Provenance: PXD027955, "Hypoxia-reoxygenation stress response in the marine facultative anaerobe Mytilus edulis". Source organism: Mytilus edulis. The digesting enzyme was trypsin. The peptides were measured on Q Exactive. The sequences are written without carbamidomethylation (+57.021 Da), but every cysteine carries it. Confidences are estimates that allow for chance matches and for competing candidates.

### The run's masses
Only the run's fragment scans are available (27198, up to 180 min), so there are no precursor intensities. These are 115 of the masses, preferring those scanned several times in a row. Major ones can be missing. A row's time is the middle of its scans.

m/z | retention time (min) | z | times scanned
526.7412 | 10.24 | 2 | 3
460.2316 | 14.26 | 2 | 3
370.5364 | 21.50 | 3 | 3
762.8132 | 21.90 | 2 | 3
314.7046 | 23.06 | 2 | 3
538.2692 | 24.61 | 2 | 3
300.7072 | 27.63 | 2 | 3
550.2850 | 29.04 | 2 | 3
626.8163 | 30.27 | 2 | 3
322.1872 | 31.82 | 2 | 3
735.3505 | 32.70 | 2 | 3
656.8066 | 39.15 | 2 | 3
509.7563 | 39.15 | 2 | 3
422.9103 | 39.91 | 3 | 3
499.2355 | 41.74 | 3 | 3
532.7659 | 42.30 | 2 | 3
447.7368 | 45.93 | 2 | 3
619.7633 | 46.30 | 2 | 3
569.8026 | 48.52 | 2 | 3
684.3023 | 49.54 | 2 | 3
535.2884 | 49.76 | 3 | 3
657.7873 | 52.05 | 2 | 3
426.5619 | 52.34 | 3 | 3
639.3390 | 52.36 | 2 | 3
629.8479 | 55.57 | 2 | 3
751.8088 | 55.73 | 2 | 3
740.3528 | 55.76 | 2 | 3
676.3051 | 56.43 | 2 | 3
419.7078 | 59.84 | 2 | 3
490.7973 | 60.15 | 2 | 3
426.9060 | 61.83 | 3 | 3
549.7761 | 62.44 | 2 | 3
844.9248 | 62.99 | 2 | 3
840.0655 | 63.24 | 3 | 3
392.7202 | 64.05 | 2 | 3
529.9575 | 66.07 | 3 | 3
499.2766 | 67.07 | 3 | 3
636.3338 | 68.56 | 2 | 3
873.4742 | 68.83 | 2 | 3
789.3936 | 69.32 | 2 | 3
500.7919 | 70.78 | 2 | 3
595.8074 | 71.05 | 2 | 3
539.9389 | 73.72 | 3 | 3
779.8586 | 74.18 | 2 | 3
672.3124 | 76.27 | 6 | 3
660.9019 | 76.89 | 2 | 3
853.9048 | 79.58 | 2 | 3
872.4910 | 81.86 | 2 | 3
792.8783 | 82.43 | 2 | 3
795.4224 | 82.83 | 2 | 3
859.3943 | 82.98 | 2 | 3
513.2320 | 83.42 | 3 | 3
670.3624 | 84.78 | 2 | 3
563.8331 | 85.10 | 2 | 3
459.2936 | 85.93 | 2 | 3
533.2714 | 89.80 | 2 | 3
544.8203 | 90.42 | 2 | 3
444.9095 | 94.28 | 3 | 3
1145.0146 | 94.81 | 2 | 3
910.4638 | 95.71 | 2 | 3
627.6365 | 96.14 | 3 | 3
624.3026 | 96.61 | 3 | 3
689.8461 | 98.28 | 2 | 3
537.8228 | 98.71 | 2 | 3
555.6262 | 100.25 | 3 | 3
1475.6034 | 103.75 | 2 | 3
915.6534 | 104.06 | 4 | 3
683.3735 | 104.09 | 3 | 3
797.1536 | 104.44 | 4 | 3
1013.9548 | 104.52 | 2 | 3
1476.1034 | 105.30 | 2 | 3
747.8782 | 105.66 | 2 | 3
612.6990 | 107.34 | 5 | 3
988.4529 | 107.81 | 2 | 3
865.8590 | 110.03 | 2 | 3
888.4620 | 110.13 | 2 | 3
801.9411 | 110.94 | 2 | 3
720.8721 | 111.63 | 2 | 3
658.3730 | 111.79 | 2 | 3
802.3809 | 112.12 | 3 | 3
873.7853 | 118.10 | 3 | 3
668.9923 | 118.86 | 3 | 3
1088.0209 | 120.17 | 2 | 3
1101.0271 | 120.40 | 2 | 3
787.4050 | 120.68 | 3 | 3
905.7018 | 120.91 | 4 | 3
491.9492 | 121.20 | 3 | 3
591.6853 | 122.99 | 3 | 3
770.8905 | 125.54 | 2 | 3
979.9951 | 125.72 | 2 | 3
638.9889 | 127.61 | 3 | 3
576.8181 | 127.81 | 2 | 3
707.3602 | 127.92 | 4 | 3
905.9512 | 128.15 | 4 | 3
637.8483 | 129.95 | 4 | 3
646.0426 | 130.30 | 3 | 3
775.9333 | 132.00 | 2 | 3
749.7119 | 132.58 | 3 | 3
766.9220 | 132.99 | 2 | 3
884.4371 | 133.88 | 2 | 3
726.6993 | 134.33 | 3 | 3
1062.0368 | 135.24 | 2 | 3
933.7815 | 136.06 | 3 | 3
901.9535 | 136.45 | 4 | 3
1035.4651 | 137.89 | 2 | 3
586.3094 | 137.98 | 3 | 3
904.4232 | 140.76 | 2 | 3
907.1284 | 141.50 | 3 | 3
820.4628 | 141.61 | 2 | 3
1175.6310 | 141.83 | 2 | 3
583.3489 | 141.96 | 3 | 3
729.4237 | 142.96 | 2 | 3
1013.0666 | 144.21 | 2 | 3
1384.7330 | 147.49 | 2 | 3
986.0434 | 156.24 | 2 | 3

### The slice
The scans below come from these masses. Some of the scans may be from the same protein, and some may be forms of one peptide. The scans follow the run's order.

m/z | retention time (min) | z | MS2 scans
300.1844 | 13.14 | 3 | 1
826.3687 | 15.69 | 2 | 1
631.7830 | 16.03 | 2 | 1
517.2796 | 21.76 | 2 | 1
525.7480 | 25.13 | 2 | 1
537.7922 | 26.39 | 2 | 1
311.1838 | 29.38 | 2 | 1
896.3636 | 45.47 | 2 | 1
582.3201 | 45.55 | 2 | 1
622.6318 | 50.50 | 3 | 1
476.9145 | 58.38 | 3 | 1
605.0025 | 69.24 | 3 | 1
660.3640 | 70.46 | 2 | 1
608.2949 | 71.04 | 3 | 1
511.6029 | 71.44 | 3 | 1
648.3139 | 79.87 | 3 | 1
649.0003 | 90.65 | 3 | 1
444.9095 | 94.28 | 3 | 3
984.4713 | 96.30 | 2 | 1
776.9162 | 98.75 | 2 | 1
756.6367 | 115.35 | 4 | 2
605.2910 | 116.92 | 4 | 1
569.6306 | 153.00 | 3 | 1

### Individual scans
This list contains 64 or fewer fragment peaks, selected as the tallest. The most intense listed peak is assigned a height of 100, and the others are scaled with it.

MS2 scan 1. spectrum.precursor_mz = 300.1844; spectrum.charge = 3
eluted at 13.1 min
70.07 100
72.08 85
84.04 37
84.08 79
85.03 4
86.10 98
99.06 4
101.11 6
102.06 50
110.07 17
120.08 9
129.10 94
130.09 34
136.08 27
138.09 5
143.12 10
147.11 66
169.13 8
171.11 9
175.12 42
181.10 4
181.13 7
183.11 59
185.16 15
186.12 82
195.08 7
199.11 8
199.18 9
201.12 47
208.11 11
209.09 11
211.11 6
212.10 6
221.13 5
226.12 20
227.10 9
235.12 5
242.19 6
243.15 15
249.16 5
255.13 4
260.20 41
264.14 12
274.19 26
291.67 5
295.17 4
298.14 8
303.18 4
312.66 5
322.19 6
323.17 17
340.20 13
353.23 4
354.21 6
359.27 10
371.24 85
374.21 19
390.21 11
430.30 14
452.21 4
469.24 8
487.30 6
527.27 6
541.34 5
Candidate peptides: {"KNPEAVIK": "99%"}
Protein: non-specific serine/threonine protein kinase (MEDL_66138, A0A8S3VER9)
Fragment assignments: y1 (147.11); y2 (260.20); y3 (359.27); y4 (430.30); b2 (243.15); b3 (340.20); b4 (469.24); y1-H2O (129.10); y1-NH3 (130.09); y2-H2O (242.19); y5-H2O (541.34); b2-NH3 (226.12); b3-H2O (322.19); b3-NH3 (323.17); b4-NH3 (452.21); a1 (101.11); int PEA (298.14); Imm-P (70.07); Imm-V (72.08); Imm-E-H2O (84.04); Imm-K-NH3 (84.08); Imm-L/I (86.10); Imm-E (102.06)

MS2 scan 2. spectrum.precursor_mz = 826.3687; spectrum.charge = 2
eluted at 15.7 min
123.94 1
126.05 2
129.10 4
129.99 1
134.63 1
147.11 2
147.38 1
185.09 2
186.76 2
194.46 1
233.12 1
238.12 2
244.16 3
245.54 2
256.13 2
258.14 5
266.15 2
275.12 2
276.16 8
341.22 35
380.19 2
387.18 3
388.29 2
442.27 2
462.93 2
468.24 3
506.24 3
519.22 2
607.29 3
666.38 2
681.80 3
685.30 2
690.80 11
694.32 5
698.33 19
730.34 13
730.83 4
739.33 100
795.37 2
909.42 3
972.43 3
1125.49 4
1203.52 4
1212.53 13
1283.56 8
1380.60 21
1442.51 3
Candidate peptides: {"SSPPASSENTSTTEEK": "99%"}
Protein: LEM domain-containing protein (MEDL_29971, A0A8S3S4I4)
Fragment assignments: y1 (147.11); y2 (276.16); y4 (506.24); y5 (607.29); y6 (694.32); y7 (795.37); y8 (909.42); y10 (1125.49); y11 (1212.53); y12 (1283.56); y13 (1380.60); y13^2+ (690.80); y14^2+ (739.33); y1-H2O (129.10); y2-H2O (258.14); y3-H2O (387.18); y13-H2O^2+ (681.80); y14-H2O^2+ (730.34); y14-NH3^2+ (730.83); int SP (185.09); int PAS (256.13); int PPA (266.15)

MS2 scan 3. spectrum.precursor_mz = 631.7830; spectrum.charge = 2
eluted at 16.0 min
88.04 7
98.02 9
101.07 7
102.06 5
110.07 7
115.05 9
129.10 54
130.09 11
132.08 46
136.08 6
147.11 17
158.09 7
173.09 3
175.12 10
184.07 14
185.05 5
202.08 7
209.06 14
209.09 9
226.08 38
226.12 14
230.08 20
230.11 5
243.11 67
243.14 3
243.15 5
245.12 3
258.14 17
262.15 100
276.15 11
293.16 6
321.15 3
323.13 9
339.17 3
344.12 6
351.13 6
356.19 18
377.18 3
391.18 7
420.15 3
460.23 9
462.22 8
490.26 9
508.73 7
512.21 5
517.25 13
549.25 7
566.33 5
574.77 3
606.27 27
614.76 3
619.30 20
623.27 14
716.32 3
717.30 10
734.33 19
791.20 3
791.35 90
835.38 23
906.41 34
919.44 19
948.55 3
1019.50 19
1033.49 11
Candidate peptides: {"NDNKGDELDSR": "99%"}
Protein: non-specific serine/threonine protein kinase (MEDL_66138, A0A8S3VER9)
Fragment assignments: y1 (175.12); y2 (262.15); y3 (377.18); y4 (490.26); y5 (619.30); y6 (734.33); y7 (791.35); y8 (919.44); y8^2+ (460.23); y9 (1033.49); y9^2+ (517.25); y10^2+ (574.77); b2 (230.08); b3 (344.12); y1-NH3 (158.09); y2-NH3 (245.12); y6-H2O (716.32); y6-NH3 (717.30); y9-NH3^2+ (508.73); b5-NH3 (512.21); a2 (202.08); p-NH3^2+ (623.27); int EL (243.14); int NK (243.15); Imm-D (88.04); Imm-E (102.06)
Likely interfering peptide: NQIATQGSADEK/2 at m/z 631.30, with y1 (147.11); b2 (243.11); y2 (276.15); b3 (356.19); y3 (391.18); y4 (462.22); y5 (549.25); y6 (606.27); y8 (835.38); y9 (906.41); y10 (1019.50)

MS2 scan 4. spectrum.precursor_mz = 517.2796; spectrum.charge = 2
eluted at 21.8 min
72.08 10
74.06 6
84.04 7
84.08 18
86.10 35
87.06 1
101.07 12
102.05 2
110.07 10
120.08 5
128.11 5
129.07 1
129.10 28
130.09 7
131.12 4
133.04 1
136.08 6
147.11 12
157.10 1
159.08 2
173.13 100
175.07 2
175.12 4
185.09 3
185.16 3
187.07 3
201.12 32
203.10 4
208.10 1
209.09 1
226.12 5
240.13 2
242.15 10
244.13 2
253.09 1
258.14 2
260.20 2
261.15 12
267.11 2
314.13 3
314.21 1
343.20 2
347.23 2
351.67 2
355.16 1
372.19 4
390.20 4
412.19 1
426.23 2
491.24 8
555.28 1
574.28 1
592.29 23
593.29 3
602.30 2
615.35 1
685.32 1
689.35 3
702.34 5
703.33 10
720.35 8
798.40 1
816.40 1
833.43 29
Candidate peptides: {"TVLQTTENK": "99%"}
Protein: RRBP1 (MEDL_53555, A0A8S3U509)
Fragment assignments: y1 (147.11); y2 (261.15); y3 (390.20); y4 (491.24); y5 (592.29); y6 (720.35); y7 (833.43); b2 (201.12); b3 (314.21); y1-H2O (129.10); y1-NH3 (130.09); y2-NH3 (244.13); y3-H2O (372.19); y5-H2O (574.28); y6-H2O (702.34); y6-NH3 (703.33); y6-H2O^2+ (351.67); y7-NH3 (816.40); a1 (74.06); a2 (173.13); int TT-H2O (185.09); int TT (203.10); int LQ (242.15); int LQT (343.20); Imm-V (72.08); Imm-E-H2O (84.04); Imm-K-NH3 (84.08); Imm-L/I (86.10); Imm-N (87.06); Imm-Q (101.07); Imm-E (102.05)

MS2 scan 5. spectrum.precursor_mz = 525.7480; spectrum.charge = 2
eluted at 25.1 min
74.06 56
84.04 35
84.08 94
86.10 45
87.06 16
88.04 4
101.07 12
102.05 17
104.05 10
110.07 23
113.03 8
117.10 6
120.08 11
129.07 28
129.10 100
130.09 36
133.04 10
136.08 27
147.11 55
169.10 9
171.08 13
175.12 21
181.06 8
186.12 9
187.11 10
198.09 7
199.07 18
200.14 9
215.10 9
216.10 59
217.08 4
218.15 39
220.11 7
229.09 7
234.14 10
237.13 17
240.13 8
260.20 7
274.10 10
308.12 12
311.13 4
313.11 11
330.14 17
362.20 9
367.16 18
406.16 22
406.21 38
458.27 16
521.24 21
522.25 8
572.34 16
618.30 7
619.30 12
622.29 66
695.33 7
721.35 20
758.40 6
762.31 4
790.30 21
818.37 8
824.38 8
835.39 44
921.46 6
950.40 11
Candidate peptides: {"TNNVTDGMAK": "99%"}
Protein: non-specific serine/threonine protein kinase (MEDL_66138, A0A8S3VER9)
Fragment assignments: y1 (147.11); y2 (218.15); y4 (406.21); y5 (521.24); y6 (622.29); y7 (721.35); y8 (835.39); b2 (216.10); b3 (330.14); y1-H2O (129.10); y1-NH3 (130.09); y2-H2O (200.14); y8-NH3 (818.37); b2-H2O (198.09); b2-NH3 (199.07); b3-NH3 (313.11); a1 (74.06); int TDG (274.10); Imm-K-NH3 (84.08); Imm-N (87.06); Imm-D (88.04); Imm-M (104.05)

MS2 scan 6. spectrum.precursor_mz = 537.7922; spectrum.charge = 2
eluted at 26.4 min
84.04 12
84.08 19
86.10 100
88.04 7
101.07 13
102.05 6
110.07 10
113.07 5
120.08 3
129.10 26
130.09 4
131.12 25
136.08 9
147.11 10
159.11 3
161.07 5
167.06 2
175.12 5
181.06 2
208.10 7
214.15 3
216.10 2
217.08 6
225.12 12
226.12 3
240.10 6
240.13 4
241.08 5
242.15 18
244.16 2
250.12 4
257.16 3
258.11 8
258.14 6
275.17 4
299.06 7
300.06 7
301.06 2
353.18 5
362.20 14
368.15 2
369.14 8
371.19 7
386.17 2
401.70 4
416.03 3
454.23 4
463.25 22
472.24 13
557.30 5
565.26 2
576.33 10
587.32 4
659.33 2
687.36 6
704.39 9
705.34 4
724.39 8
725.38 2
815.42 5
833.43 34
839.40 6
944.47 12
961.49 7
Candidate peptides: {"IQEQLTSQK": "99%"}
Protein: RRBP1 (MEDL_53555, A0A8S3U509)
Fragment assignments: y1 (147.11); y2 (275.17); y3 (362.20); y4 (463.25); y5 (576.33); y6 (704.39); y7 (833.43); y8 (961.49); b2 (242.15); b3 (371.19); y1-H2O (129.10); y1-NH3 (130.09); y2-H2O (257.16); y2-NH3 (258.14); y6-NH3 (687.36); y7-H2O (815.42); y8-NH3 (944.47); y8-H2O^2+ (472.24); b2-NH3 (225.12); b3-H2O (353.18); a2 (214.15); int SQ (216.10); int QE-H2O (240.10); int QE (258.11); int QEQ-H2O (368.15); int QEQ (386.17); Imm-E-H2O (84.04); Imm-K-NH3 (84.08); Imm-L/I (86.10); Imm-Q (101.07); Imm-E (102.05)

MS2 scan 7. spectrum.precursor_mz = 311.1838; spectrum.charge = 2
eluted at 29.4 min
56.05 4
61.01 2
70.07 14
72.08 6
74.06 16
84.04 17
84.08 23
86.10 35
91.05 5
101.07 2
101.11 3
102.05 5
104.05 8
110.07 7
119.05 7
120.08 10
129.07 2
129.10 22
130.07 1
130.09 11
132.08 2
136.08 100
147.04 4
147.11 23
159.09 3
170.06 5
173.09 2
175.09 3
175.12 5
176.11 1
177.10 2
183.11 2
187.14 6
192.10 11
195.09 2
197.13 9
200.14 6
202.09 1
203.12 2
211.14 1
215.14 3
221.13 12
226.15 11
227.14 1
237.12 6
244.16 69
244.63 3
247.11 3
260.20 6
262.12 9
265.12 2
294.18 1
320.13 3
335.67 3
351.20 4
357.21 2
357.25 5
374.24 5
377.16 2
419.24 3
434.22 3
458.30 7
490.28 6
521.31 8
Candidate peptides: unknown

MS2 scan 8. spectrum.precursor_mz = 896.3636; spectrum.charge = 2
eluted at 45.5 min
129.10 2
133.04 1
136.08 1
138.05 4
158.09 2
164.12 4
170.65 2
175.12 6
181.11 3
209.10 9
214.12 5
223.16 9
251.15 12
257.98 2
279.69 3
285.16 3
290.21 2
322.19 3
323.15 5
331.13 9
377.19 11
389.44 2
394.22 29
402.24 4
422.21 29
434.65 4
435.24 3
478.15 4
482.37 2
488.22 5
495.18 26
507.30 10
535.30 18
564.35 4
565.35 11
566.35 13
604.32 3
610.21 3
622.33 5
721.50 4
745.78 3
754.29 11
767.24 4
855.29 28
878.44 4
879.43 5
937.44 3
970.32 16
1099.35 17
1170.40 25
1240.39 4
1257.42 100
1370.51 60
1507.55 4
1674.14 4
Candidate peptides: {"VNAHLSAEDMNDCCR": "99%"}
Protein: Cathepsin B-like cysteine proteinase (MEDL_62727, A0A8S3UY23)
Fragment assignments: y1 (175.12); y3 (495.18); y4 (610.21); y6 (855.29); y7 (970.32); y8 (1099.35); y9 (1170.40); y10 (1257.42); y11 (1370.51); y12 (1507.55); y12^2+ (754.29); b2 (214.12); b3 (285.16); b4 (422.21); b5 (535.30); b6 (622.33); b9 (937.44); y1-NH3 (158.09); y3-NH3 (478.15); y10-NH3 (1240.39); y12-NH3^2+ (745.78); b6-H2O (604.32); a4 (394.22); a5 (507.30); int AH-CO (181.11); int AH (209.10); int HL-CO (223.16); int HL (251.15); int AHL (322.19); int NAH (323.15); Imm-C(cam) (133.04)

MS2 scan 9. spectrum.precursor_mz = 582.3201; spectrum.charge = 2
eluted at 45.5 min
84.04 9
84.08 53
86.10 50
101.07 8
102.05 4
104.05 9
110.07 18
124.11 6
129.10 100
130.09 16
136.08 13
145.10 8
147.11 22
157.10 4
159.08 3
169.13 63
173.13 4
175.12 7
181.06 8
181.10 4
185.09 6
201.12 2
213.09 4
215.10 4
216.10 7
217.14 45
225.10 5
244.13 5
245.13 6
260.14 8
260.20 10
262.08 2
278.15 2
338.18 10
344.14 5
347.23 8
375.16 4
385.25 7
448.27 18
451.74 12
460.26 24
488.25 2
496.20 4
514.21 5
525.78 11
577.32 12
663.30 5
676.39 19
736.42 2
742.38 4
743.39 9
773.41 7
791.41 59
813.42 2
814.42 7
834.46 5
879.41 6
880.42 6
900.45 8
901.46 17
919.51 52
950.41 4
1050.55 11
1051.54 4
Candidate peptides: {"LMKDVETSLK": "99%"}
Protein: fatty acid amide hydrolase (MEDL_8527, A0A8S3QFF5)
Fragment assignments: y1 (147.11); y2 (260.20); y3 (347.23); y4 (448.27); y5 (577.32); y6 (676.39); y7 (791.41); y8 (919.51); y8^2+ (460.26); y9 (1050.55); y9^2+ (525.78); b2 (245.13); b4 (488.25); y1-H2O (129.10); y1-NH3 (130.09); y7-H2O (773.41); y8-NH3^2+ (451.74); a2 (217.14); int SL-CO (173.13); int SL (201.12); int DV (215.10); int KD (244.13); int MK (260.14); int DVE (344.14); Imm-E-H2O (84.04); Imm-K-NH3 (84.08); Imm-L/I (86.10); Imm-E (102.05); Imm-M (104.05)

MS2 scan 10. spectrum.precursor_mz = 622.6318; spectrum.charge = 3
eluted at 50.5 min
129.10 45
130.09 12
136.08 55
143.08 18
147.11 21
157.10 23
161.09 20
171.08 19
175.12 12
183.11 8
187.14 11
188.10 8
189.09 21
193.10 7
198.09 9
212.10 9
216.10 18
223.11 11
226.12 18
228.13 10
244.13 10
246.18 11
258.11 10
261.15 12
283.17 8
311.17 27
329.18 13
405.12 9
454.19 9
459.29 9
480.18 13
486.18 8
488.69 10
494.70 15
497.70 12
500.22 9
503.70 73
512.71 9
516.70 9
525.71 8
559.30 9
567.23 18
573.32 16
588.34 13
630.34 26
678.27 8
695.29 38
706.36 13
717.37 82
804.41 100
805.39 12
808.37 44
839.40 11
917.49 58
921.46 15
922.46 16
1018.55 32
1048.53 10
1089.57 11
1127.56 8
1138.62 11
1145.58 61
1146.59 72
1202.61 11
Candidate peptides: {"STSSDDKPMSISGPTEVK": "98%"}
Protein: non-specific serine/threonine protein kinase (MEDL_66138, A0A8S3VER9)
Fragment assignments: y1 (147.11); y2 (246.18); y5 (573.32); y6 (630.34); y7 (717.37); y9 (917.49); y10 (1048.53); y11 (1145.58); y16^2+ (839.40); b2 (189.09); y1-H2O (129.10); y1-NH3 (130.09); y11-H2O (1127.56); b2-H2O (171.08); b3-H2O (258.11); a2 (161.09); int SSDD (405.12); y11 13C (1146.59)
Likely interfering peptide: VGATISEEQALK/2 at m/z 623.34, with b2 (157.10); b3 (228.13); b4 (329.18); y4 (459.29); y5 (588.34); y7 (804.41); y10 (1089.57)

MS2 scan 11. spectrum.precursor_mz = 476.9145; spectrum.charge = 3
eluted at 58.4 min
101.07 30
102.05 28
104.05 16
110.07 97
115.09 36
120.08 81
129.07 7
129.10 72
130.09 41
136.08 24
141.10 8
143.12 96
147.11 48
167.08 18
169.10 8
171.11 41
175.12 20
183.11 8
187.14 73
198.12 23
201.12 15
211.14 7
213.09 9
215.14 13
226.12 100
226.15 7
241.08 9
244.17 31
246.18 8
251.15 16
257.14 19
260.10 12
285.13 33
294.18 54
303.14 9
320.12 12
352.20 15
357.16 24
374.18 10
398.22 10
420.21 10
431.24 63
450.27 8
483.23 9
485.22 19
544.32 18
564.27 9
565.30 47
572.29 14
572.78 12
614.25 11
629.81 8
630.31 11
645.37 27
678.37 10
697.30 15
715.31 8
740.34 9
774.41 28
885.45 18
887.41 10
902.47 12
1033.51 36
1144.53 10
Candidate peptides: {"VAPQMQETIHFK": "99%"}
Protein: RRBP1 (MEDL_53555, A0A8S3U509)
Fragment assignments: y1 (147.11); y2 (294.18); y3 (431.24); y4 (544.32); y5 (645.37); y6 (774.41); y7 (902.47); y8 (1033.51); y10^2+ (629.81); y10^3+ (420.21); b2 (171.11); y1-H2O (129.10); y1-NH3 (130.09); y7-NH3 (885.45); y9-NH3^2+ (572.78); a2 (143.12); int AP-CO (141.10); int AP (169.10); int TI-CO (187.14); int PQ-CO (198.12); int TI (215.14); int PQ (226.12); int IH (251.15); int HF-CO (257.14); int QM (260.10); int HF (285.13); int TIH (352.20); int PQM (357.16); int IHF (398.22); int PQMQ (485.22); int PQMQE (614.25); Imm-Q (101.07); Imm-E (102.05); Imm-M (104.05); Imm-H (110.07); Imm-F (120.08); y10^2+ 13C (630.31)

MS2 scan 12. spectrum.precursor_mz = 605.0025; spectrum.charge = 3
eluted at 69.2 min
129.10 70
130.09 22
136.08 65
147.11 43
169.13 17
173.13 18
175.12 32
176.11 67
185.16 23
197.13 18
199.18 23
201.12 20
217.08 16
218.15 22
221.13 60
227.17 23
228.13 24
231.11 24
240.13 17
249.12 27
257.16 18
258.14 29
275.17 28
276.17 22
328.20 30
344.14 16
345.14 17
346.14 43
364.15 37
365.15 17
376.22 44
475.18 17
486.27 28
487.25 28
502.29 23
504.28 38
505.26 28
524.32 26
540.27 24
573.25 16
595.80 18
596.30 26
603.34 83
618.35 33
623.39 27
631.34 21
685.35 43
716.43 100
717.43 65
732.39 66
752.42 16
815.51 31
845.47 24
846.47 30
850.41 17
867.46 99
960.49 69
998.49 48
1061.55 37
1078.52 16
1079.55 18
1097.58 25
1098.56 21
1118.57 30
Candidate peptides: {"KAQPVVEE[+14.0157]MAIVQTQK": "80%"}
Protein: RRBP1 (MEDL_53555, A0A8S3U509), if the peptide is right
Fragment assignments: y1 (147.11); y2 (275.17); y3 (376.22); y4 (504.28); y5 (603.34); y6 (716.43); y9 (1061.55); y10^2+ (595.80); b3 (328.20); b5 (524.32); b6 (623.39); b7 (752.42); b10 (1097.58); y1-H2O (129.10); y1-NH3 (130.09); y2-H2O (257.16); y2-NH3 (258.14); y4-H2O (486.27); y4-NH3 (487.25); b9-NH3^2+ (505.26); b10-H2O (1079.55); int E[+14.0157]MA (346.14); int EE[+14.0157]MA (475.18); y10^2+ 13C (596.30)

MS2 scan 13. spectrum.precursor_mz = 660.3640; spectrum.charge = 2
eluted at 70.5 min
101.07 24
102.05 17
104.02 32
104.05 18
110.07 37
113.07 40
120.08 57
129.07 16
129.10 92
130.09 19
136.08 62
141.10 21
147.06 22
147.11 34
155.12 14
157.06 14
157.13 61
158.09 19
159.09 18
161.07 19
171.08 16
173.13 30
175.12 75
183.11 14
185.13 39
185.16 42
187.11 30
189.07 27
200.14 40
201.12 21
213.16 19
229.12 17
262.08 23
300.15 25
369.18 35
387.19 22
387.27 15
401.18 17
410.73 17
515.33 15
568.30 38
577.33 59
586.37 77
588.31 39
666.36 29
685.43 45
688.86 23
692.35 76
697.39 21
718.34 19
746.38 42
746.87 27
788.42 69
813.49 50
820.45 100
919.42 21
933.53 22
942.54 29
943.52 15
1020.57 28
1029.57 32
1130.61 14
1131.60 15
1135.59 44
Candidate peptides: {"ALDSIKDTLTSR": "99%"}
Protein: VWFA domain-containing protein (MEDL_55961, A0A8S3UNH0)
Fragment assignments: y1 (175.12); y5 (577.33); y6 (692.35); y7 (820.45); y7^2+ (410.73); y8 (933.53); y9 (1020.57); y10 (1135.59); y10^2+ (568.30); b2 (185.13); b3 (300.15); b4 (387.19); y1-NH3 (158.09); b4-H2O (369.18); a2 (157.13)
Likely interfering peptide: GMTSEQVAQVLR/2 at m/z 659.84, with b2 (189.07); y3 (387.27); y4 (515.33); y5 (586.37); y6 (685.43); y7 (813.49); y8 (942.54); y9 (1029.57); y10 (1130.61)

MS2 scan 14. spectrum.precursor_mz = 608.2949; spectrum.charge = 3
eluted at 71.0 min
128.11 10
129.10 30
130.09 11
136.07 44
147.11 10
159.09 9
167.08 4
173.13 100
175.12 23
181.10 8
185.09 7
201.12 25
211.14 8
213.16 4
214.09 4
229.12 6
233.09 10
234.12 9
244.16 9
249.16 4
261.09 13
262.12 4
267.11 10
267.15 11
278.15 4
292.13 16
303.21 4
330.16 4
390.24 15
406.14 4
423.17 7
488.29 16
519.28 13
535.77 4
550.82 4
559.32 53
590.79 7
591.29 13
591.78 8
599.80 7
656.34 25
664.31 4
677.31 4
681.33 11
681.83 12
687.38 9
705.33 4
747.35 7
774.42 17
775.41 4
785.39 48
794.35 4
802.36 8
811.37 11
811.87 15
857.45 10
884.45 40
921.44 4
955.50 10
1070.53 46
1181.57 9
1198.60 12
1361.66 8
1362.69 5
Candidate peptides: {"TVEMYQWVEHESKR as its M+1 isotope": "90%"}
Protein: Transmembrane protein 43 (MEDL_10933, A0A8S3QMJ4)
Fragment assignments: y1 (175.12); y2 (303.21); y3 (390.24); y4 (519.28); y5 (656.34); y6 (785.39); y7 (884.45); y8 (1070.53); y8^2+ (535.77); y9 (1198.60); y9^2+ (599.80); y10 (1361.66); y10^2+ (681.33); y12^2+ (811.37); b2 (201.12); b3 (330.16); y9-NH3 (1181.57); y9-H2O^2+ (590.79); y9-NH3^2+ (591.29); y12-H2O^2+ (802.36); a2 (173.13); int VE (229.12); int EM-CO (233.09); int EM (261.09); int YQ (292.13); int MYQ (423.17); Imm-Y (136.07); Imm-W (159.09); y10^2+ 13C (681.83); y12^2+ 13C (811.87)

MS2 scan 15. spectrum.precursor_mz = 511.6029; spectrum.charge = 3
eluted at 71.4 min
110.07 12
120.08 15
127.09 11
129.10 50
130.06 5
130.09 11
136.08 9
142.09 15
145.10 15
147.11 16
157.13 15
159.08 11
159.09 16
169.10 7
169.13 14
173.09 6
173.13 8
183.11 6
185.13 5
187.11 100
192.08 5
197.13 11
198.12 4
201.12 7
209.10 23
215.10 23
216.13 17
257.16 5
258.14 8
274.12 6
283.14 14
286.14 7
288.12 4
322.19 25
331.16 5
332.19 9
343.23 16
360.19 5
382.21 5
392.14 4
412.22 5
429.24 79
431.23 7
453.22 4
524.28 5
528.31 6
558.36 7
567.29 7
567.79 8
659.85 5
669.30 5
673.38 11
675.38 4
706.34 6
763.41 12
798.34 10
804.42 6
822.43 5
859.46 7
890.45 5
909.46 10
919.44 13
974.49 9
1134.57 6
Candidate peptides: {"DVAISKDEFVPGQK": "99%"}
Protein: phytanoyl-CoA dioxygenase (MEDL_56476, A0A8S3UQ27)
Fragment assignments: y1 (147.11); y3 (332.19); y4 (429.24); y5 (528.31); y6 (675.38); y7 (804.42); y8 (919.44); y9^2+ (524.28); y10 (1134.57); y10^2+ (567.79); y12^2+ (659.85); b2 (215.10); b3 (286.14); y1-H2O (129.10); y1-NH3 (130.09); y2-H2O (257.16); y4-NH3 (412.22); a2 (187.11); a3 (258.14); int AI-CO (157.13); int VP-CO (169.13); int IS-CO (173.13); int IS-H2O (183.11); int AI (185.13); int VP (197.13); int SK-H2O (198.12); int IS (201.12); int SK (216.13); int PGQ (283.14); int SKD (331.16); int VPGQ (382.21); int DEF (392.14); Imm-F (120.08)

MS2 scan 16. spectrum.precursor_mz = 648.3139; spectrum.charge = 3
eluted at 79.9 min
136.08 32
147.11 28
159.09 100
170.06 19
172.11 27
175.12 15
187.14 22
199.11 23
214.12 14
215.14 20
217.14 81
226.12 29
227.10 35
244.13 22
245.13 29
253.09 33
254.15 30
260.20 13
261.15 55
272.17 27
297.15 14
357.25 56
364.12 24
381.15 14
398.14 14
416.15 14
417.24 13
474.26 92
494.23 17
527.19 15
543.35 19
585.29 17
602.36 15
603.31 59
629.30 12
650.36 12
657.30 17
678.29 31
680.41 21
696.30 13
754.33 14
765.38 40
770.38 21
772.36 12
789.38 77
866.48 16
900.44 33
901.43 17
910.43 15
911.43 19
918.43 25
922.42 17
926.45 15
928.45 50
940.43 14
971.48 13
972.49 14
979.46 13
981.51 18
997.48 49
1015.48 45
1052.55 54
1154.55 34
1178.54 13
Candidate peptides: {"GTLLQHDYPEWEGGVNK": "99%"}
Protein: phytanoyl-CoA dioxygenase (MEDL_56476, A0A8S3UQ27)
Fragment assignments: y1 (147.11); y2 (261.15); y4 (417.24); y5 (474.26); y6 (603.31); y7 (789.38); y8 (918.43); y9 (1015.48); y10 (1178.54); b6 (650.36); b7 (765.38); b8 (928.45); b10 (1154.55); y2-NH3 (244.13); y6-H2O (585.29); y7-NH3 (772.36); y9-H2O (997.48); b3-H2O (254.15); b8-H2O (910.43); b8-NH3 (911.43); int TL-CO (187.14); int PE-CO (199.11); int VN (214.12); int TL (215.14); int PE (227.10); int HD (253.09); int QHD (381.15); int HDY (416.15); int LQHD (494.23); Imm-Y (136.08); Imm-W (159.09)

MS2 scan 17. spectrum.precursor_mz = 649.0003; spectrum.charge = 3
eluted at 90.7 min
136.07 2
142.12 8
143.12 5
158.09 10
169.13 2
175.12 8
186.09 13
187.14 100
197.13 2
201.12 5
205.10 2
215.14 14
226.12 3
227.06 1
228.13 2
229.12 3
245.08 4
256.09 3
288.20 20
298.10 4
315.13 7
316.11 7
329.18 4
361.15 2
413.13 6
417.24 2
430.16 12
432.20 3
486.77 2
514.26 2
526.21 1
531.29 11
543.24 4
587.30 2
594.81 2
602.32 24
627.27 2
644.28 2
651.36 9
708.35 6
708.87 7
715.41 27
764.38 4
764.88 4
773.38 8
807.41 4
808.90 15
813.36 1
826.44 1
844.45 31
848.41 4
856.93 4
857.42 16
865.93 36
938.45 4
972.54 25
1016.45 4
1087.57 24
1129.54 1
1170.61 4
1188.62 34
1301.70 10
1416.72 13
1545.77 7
Candidate peptides: {"TINAEDLTDKELANELR": "99%"}
Protein: LEM domain-containing protein (MEDL_29971, A0A8S3S4I4)
Fragment assignments: y1 (175.12); y2 (288.20); y3 (417.24); y4 (531.29); y5 (602.32); y6 (715.41); y7 (844.45); y8 (972.54); y8^2+ (486.77); y9 (1087.57); y10 (1188.62); y10^2+ (594.81); y11 (1301.70); y11^2+ (651.36); y12 (1416.72); y12^2+ (708.87); y13 (1545.77); y13^2+ (773.38); y14^2+ (808.90); y15^2+ (865.93); b2 (215.14); b3 (329.18); b6 (644.28); b14^2+ (764.88); y1-NH3 (158.09); y4-NH3 (514.26); y7-H2O (826.44); y10-H2O (1170.61); y13-H2O^2+ (764.38); y15-H2O^2+ (856.93); y15-NH3^2+ (857.42); b2-H2O (197.13); b6-NH3 (627.27); a2 (187.14); int NA (186.09); int DL-CO (201.12); int ED-H2O (227.06); int IN (228.13); int DL (229.12); int ED (245.08); int AED-H2O (298.10); int NAE (315.13); int AED (316.11); int NAED (430.16)

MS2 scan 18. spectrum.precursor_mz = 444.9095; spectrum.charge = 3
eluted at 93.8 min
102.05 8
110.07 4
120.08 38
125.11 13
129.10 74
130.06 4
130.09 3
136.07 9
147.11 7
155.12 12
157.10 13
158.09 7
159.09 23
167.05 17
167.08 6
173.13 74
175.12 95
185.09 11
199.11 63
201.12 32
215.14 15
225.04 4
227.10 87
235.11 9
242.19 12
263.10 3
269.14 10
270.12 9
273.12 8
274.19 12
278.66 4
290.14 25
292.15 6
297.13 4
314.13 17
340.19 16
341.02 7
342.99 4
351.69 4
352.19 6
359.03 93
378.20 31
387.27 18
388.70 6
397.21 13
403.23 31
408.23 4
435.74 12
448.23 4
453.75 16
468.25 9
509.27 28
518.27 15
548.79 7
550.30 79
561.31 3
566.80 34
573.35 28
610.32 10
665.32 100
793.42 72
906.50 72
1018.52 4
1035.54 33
Candidate peptides: {"LSPELKDFLDR": "99%"}
Protein: non-specific serine/threonine protein kinase (MEDL_66138, A0A8S3VER9)
Fragment assignments: y1 (175.12); y2 (290.14); y3 (403.23); y4 (550.30); y5 (665.32); y6 (793.42); y6^2+ (397.21); y7 (906.50); y7^2+ (453.75); y8 (1035.54); y8^2+ (518.27); y9^2+ (566.80); y9^3+ (378.20); y10^2+ (610.32); b2 (201.12); y1-NH3 (158.09); y2-NH3 (273.12); y6-NH3^2+ (388.70); y8-NH3 (1018.52); y8-H2O^2+ (509.27); a2 (173.13); int SP-CO (157.10); int SP-H2O (167.08); int SP (185.09); int PE-CO (199.11); int PE (227.10); int DF-CO (235.11); int LK (242.19); int DF (263.10); int SPE (314.13); int PEL (340.19); Imm-E (102.05); Imm-F (120.08)

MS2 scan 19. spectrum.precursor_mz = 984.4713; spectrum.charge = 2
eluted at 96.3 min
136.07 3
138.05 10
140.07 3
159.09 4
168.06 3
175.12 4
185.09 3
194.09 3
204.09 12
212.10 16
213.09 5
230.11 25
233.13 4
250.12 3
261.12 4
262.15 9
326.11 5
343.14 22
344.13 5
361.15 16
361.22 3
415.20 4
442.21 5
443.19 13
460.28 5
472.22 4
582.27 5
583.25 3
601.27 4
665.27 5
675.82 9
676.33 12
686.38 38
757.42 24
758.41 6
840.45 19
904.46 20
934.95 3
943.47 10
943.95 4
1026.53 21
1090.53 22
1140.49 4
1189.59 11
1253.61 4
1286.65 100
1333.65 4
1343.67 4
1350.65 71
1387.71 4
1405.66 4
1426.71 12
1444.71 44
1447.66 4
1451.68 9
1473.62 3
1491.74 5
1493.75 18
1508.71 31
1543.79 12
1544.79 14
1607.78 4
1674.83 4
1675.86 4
Candidate peptides: {"QTMVGTPYWM[+15.9949]APEVVSR": "99%"}
Protein: non-specific serine/threonine protein kinase (MEDL_66138, A0A8S3VER9)
Fragment assignments: y1 (175.12); y2 (262.15); y3 (361.22); y4 (460.28); y6 (686.38); y7 (757.42); y8 (904.46); y9 (1090.53); y10 (1253.61); y11 (1350.65); y11^2+ (675.82); y12 (1451.68); y13 (1508.71); y14 (1607.78); b2 (230.11); b3 (361.15); y8-CH4SO (840.45); y9-CH4SO (1026.53); y10-CH4SO (1189.59); y11-CH4SO (1286.65); y13-CH4SO (1444.71); y15-CH4SO (1674.83); b2-H2O (212.10); b2-NH3 (213.09); b3-H2O (343.14); b3-NH3 (344.13); b4-H2O (442.21); b4-NH3 (443.19); b6-NH3 (601.27); int PY-CO (233.13); int PY (261.12); int PYWM[+15.9949]A (665.27); Imm-Y (136.07); Imm-W (159.09); y11^2+ 13C (676.33)

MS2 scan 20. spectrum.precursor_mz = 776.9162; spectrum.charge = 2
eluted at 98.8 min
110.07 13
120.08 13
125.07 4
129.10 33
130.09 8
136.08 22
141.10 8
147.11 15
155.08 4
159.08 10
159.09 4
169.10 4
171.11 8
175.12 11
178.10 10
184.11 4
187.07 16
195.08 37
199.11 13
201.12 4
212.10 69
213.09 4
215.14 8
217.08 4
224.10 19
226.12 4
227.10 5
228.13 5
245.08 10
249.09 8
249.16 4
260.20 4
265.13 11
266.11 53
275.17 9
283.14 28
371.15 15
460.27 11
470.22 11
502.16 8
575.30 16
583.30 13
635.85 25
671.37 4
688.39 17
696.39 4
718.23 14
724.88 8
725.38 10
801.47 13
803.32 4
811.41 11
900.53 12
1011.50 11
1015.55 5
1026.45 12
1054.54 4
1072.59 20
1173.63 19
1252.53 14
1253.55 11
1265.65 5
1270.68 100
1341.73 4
Candidate peptides: {"NPAPTGDVLLDEALK": "99%"}
Protein: GOLPH3 (MEDL_38802, A0A8S3SVT6)
Fragment assignments: y1 (147.11); y2 (260.20); y4 (460.27); y5 (575.30); y6 (688.39); y7 (801.47); y8 (900.53); y9 (1015.55); y10 (1072.59); y11 (1173.63); y12 (1270.68); y12^2+ (635.85); y13 (1341.73); y13^2+ (671.37); b2 (212.10); b3 (283.14); y1-H2O (129.10); y1-NH3 (130.09); b2-NH3 (195.08); b3-H2O (265.13); b3-NH3 (266.11); a2 (184.11); int PA-CO (141.10); int TG (159.08); int PA (169.10); int PT-CO (171.11); int PT (199.11); int DE-CO (217.08); int DE (245.08); int PTGD (371.15); int PTGDV (470.22); int PTGDVL (583.30)

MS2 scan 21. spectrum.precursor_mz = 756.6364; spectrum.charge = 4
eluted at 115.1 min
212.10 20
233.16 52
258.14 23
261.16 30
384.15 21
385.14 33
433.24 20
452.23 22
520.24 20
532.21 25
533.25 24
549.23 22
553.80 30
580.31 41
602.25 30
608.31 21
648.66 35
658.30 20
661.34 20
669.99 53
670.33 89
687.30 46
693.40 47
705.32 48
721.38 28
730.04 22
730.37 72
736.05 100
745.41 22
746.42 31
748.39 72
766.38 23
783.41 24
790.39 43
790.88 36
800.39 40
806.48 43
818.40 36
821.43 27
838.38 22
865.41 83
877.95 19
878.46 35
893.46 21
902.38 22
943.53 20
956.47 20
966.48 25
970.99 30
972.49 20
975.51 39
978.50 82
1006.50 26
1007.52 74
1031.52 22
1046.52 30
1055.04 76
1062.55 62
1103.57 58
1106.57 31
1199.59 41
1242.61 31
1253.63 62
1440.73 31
Candidate peptides: {"QTGDFVGLPPAWNSLLQHSNISKEEQK": "99%"}
Protein: non-specific serine/threonine protein kinase (MEDL_66138, A0A8S3VER9)
Fragment assignments: y4 (533.25); y5 (661.34); y6 (748.39); y8 (975.51); y9 (1062.55); y10 (1199.59); y12 (1440.73); y15^2+ (877.95); y16^2+ (970.99); y17^2+ (1006.50); y18^2+ (1055.04); y19^2+ (1103.57); y19^3+ (736.05); b5 (549.23); b7 (705.32); b8 (818.40); y2-NH3 (258.14); y6-H2O (730.37); y18-NH3^2+ (1046.52); b2-H2O (212.10); b4-H2O (384.15); b4-NH3 (385.14); b5-NH3 (532.21); b7-H2O (687.30); b8-H2O (800.39); b18-H2O^2+ (972.49); int PPAW (452.23); y15^2+ 13C (878.46)

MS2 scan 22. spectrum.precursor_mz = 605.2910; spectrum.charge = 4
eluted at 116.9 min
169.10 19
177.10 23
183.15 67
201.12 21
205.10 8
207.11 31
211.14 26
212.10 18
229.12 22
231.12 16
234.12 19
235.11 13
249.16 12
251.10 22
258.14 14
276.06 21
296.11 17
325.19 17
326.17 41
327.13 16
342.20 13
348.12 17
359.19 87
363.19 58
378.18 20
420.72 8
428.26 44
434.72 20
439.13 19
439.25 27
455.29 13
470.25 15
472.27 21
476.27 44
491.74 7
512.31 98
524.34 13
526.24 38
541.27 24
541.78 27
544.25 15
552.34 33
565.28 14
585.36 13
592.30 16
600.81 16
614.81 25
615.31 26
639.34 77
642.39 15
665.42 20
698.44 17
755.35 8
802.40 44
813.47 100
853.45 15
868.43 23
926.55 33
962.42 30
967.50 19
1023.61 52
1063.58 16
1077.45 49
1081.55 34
Candidate peptides: {"DYKHPNIVNFLDCYYLSEK": "99%"}
Protein: non-specific serine/threonine protein kinase (MEDL_66138, A0A8S3VER9)
Fragment assignments: y3 (363.19); y4 (476.27); y5 (639.34); y6 (802.40); y7 (962.42); y8 (1077.45); b4 (544.25); b6 (755.35); b6^2+ (378.18); b7 (868.43); b7^2+ (434.72); b8 (967.50); b9 (1081.55); b9^2+ (541.27); b10^2+ (614.81); y2-H2O (258.14); b4-H2O (526.24); a2 (251.10); int PNI (325.19); int DCY (439.13); b9^2+ 13C (541.78); b10^2+ 13C (615.31)

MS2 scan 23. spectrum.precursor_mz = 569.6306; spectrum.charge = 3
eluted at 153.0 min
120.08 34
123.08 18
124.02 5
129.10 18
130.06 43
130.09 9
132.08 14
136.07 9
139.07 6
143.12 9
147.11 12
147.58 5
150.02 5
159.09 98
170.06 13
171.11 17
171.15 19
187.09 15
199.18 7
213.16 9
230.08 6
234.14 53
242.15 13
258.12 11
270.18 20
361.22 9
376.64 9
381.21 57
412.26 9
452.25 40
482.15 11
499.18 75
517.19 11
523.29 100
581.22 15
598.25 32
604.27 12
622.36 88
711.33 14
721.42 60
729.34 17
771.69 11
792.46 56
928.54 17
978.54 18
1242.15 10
Candidate peptides: {"EGTNDVLWAVVAAFSK": "99%"}
Protein: GOLPH3 (MEDL_38802, A0A8S3SVT6)
Fragment assignments: y1 (147.11); y2 (234.14); y3 (381.21); y4 (452.25); y5 (523.29); y6 (622.36); y7 (721.42); y8 (792.46); y9 (978.54); b5 (517.19); b7 (729.34); y1-H2O (129.10); y1-NH3 (130.09); b5-H2O (499.18); b6-H2O (598.25); b7-H2O (711.33); int AV-CO (143.12); int AV (171.11); int VL (213.16); int ND (230.08); int VAA (242.15); int WA (258.12); int AVV (270.18); Imm-F (120.08); Imm-W (159.09)

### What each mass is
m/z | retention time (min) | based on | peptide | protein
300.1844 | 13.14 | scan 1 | KNPEAVIK | non-specific serine/threonine protein kinase (A0A8S3VER9)
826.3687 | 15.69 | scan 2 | SSPPASSENTSTTEEK | LEM domain-containing protein (A0A8S3S4I4)
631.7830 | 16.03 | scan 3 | NDNKGDELDSR | non-specific serine/threonine protein kinase (A0A8S3VER9)
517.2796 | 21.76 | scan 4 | TVLQTTENK | RRBP1 (A0A8S3U509)
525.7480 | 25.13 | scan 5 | TNNVTDGMAK | non-specific serine/threonine protein kinase (A0A8S3VER9)
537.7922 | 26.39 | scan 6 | IQEQLTSQK | RRBP1 (A0A8S3U509)
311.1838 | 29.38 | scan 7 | unlabelled | -
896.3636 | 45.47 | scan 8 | VNAHLSAEDMNDCCR | Cathepsin B-like cysteine proteinase (A0A8S3UY23)
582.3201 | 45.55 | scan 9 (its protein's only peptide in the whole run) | LMKDVETSLK | fatty acid amide hydrolase (A0A8S3QFF5) (rests on one peptide)
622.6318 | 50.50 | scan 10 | STSSDDKPMSISGPTEVK | non-specific serine/threonine protein kinase (A0A8S3VER9)
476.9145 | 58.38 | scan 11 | VAPQMQETIHFK | RRBP1 (A0A8S3U509)
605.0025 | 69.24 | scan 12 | KAQPVVEE[+14.0157]MAIVQTQK (uncertain) | RRBP1 (A0A8S3U509), if the peptide is right
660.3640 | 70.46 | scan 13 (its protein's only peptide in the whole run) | ALDSIKDTLTSR | VWFA domain-containing protein (A0A8S3UNH0) (rests on one peptide)
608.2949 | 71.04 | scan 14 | TVEMYQWVEHESKR as its M+1 isotope | Transmembrane protein 43 (A0A8S3QMJ4)
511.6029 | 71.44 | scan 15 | DVAISKDEFVPGQK | phytanoyl-CoA dioxygenase (A0A8S3UQ27)
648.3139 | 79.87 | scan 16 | GTLLQHDYPEWEGGVNK | phytanoyl-CoA dioxygenase (A0A8S3UQ27)
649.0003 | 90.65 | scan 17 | TINAEDLTDKELANELR | LEM domain-containing protein (A0A8S3S4I4)
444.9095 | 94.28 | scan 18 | LSPELKDFLDR | non-specific serine/threonine protein kinase (A0A8S3VER9)
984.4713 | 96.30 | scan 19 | QTMVGTPYWM[+15.9949]APEVVSR | non-specific serine/threonine protein kinase (A0A8S3VER9)
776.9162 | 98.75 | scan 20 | NPAPTGDVLLDEALK | GOLPH3 (A0A8S3SVT6)
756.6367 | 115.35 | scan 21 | QTGDFVGLPPAWNSLLQHSNISKEEQK | non-specific serine/threonine protein kinase (A0A8S3VER9)
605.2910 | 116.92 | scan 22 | DYKHPNIVNFLDCYYLSEK | non-specific serine/threonine protein kinase (A0A8S3VER9)
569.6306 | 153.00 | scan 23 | EGTNDVLWAVVAAFSK | GOLPH3 (A0A8S3SVT6)

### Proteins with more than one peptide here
- Scans 1, 3, 5, 10, 18, 19, 21 and 22: 8 peptides of non-specific serine/threonine protein kinase (MEDL_66138, A0A8S3VER9). These scans cover residues 23-40, 50-84, 152-172, 272-290, 375-391 and 443-453 of its 496 residues.
- Scans 2 and 17: 2 peptides of LEM domain-containing protein (MEDL_29971, A0A8S3S4I4). These scans cover residues 81-97 and 168-183 of its 227 residues.
- Scans 4, 6 and 11: 3 peptides of RRBP1 (MEDL_53555, A0A8S3U509). These scans cover residues 157-168, 655-663 and 812-820 of its 1020 residues. Scan 12 may belong here too.
- Scans 15 and 16: 2 peptides of phytanoyl-CoA dioxygenase (MEDL_56476, A0A8S3UQ27). These scans cover residues 3-16 and 115-131 of its 236 residues.
- Scans 20 and 23: 2 peptides of GOLPH3 (MEDL_38802, A0A8S3SVT6). These scans cover residues 112-126 and 271-286 of its 286 residues.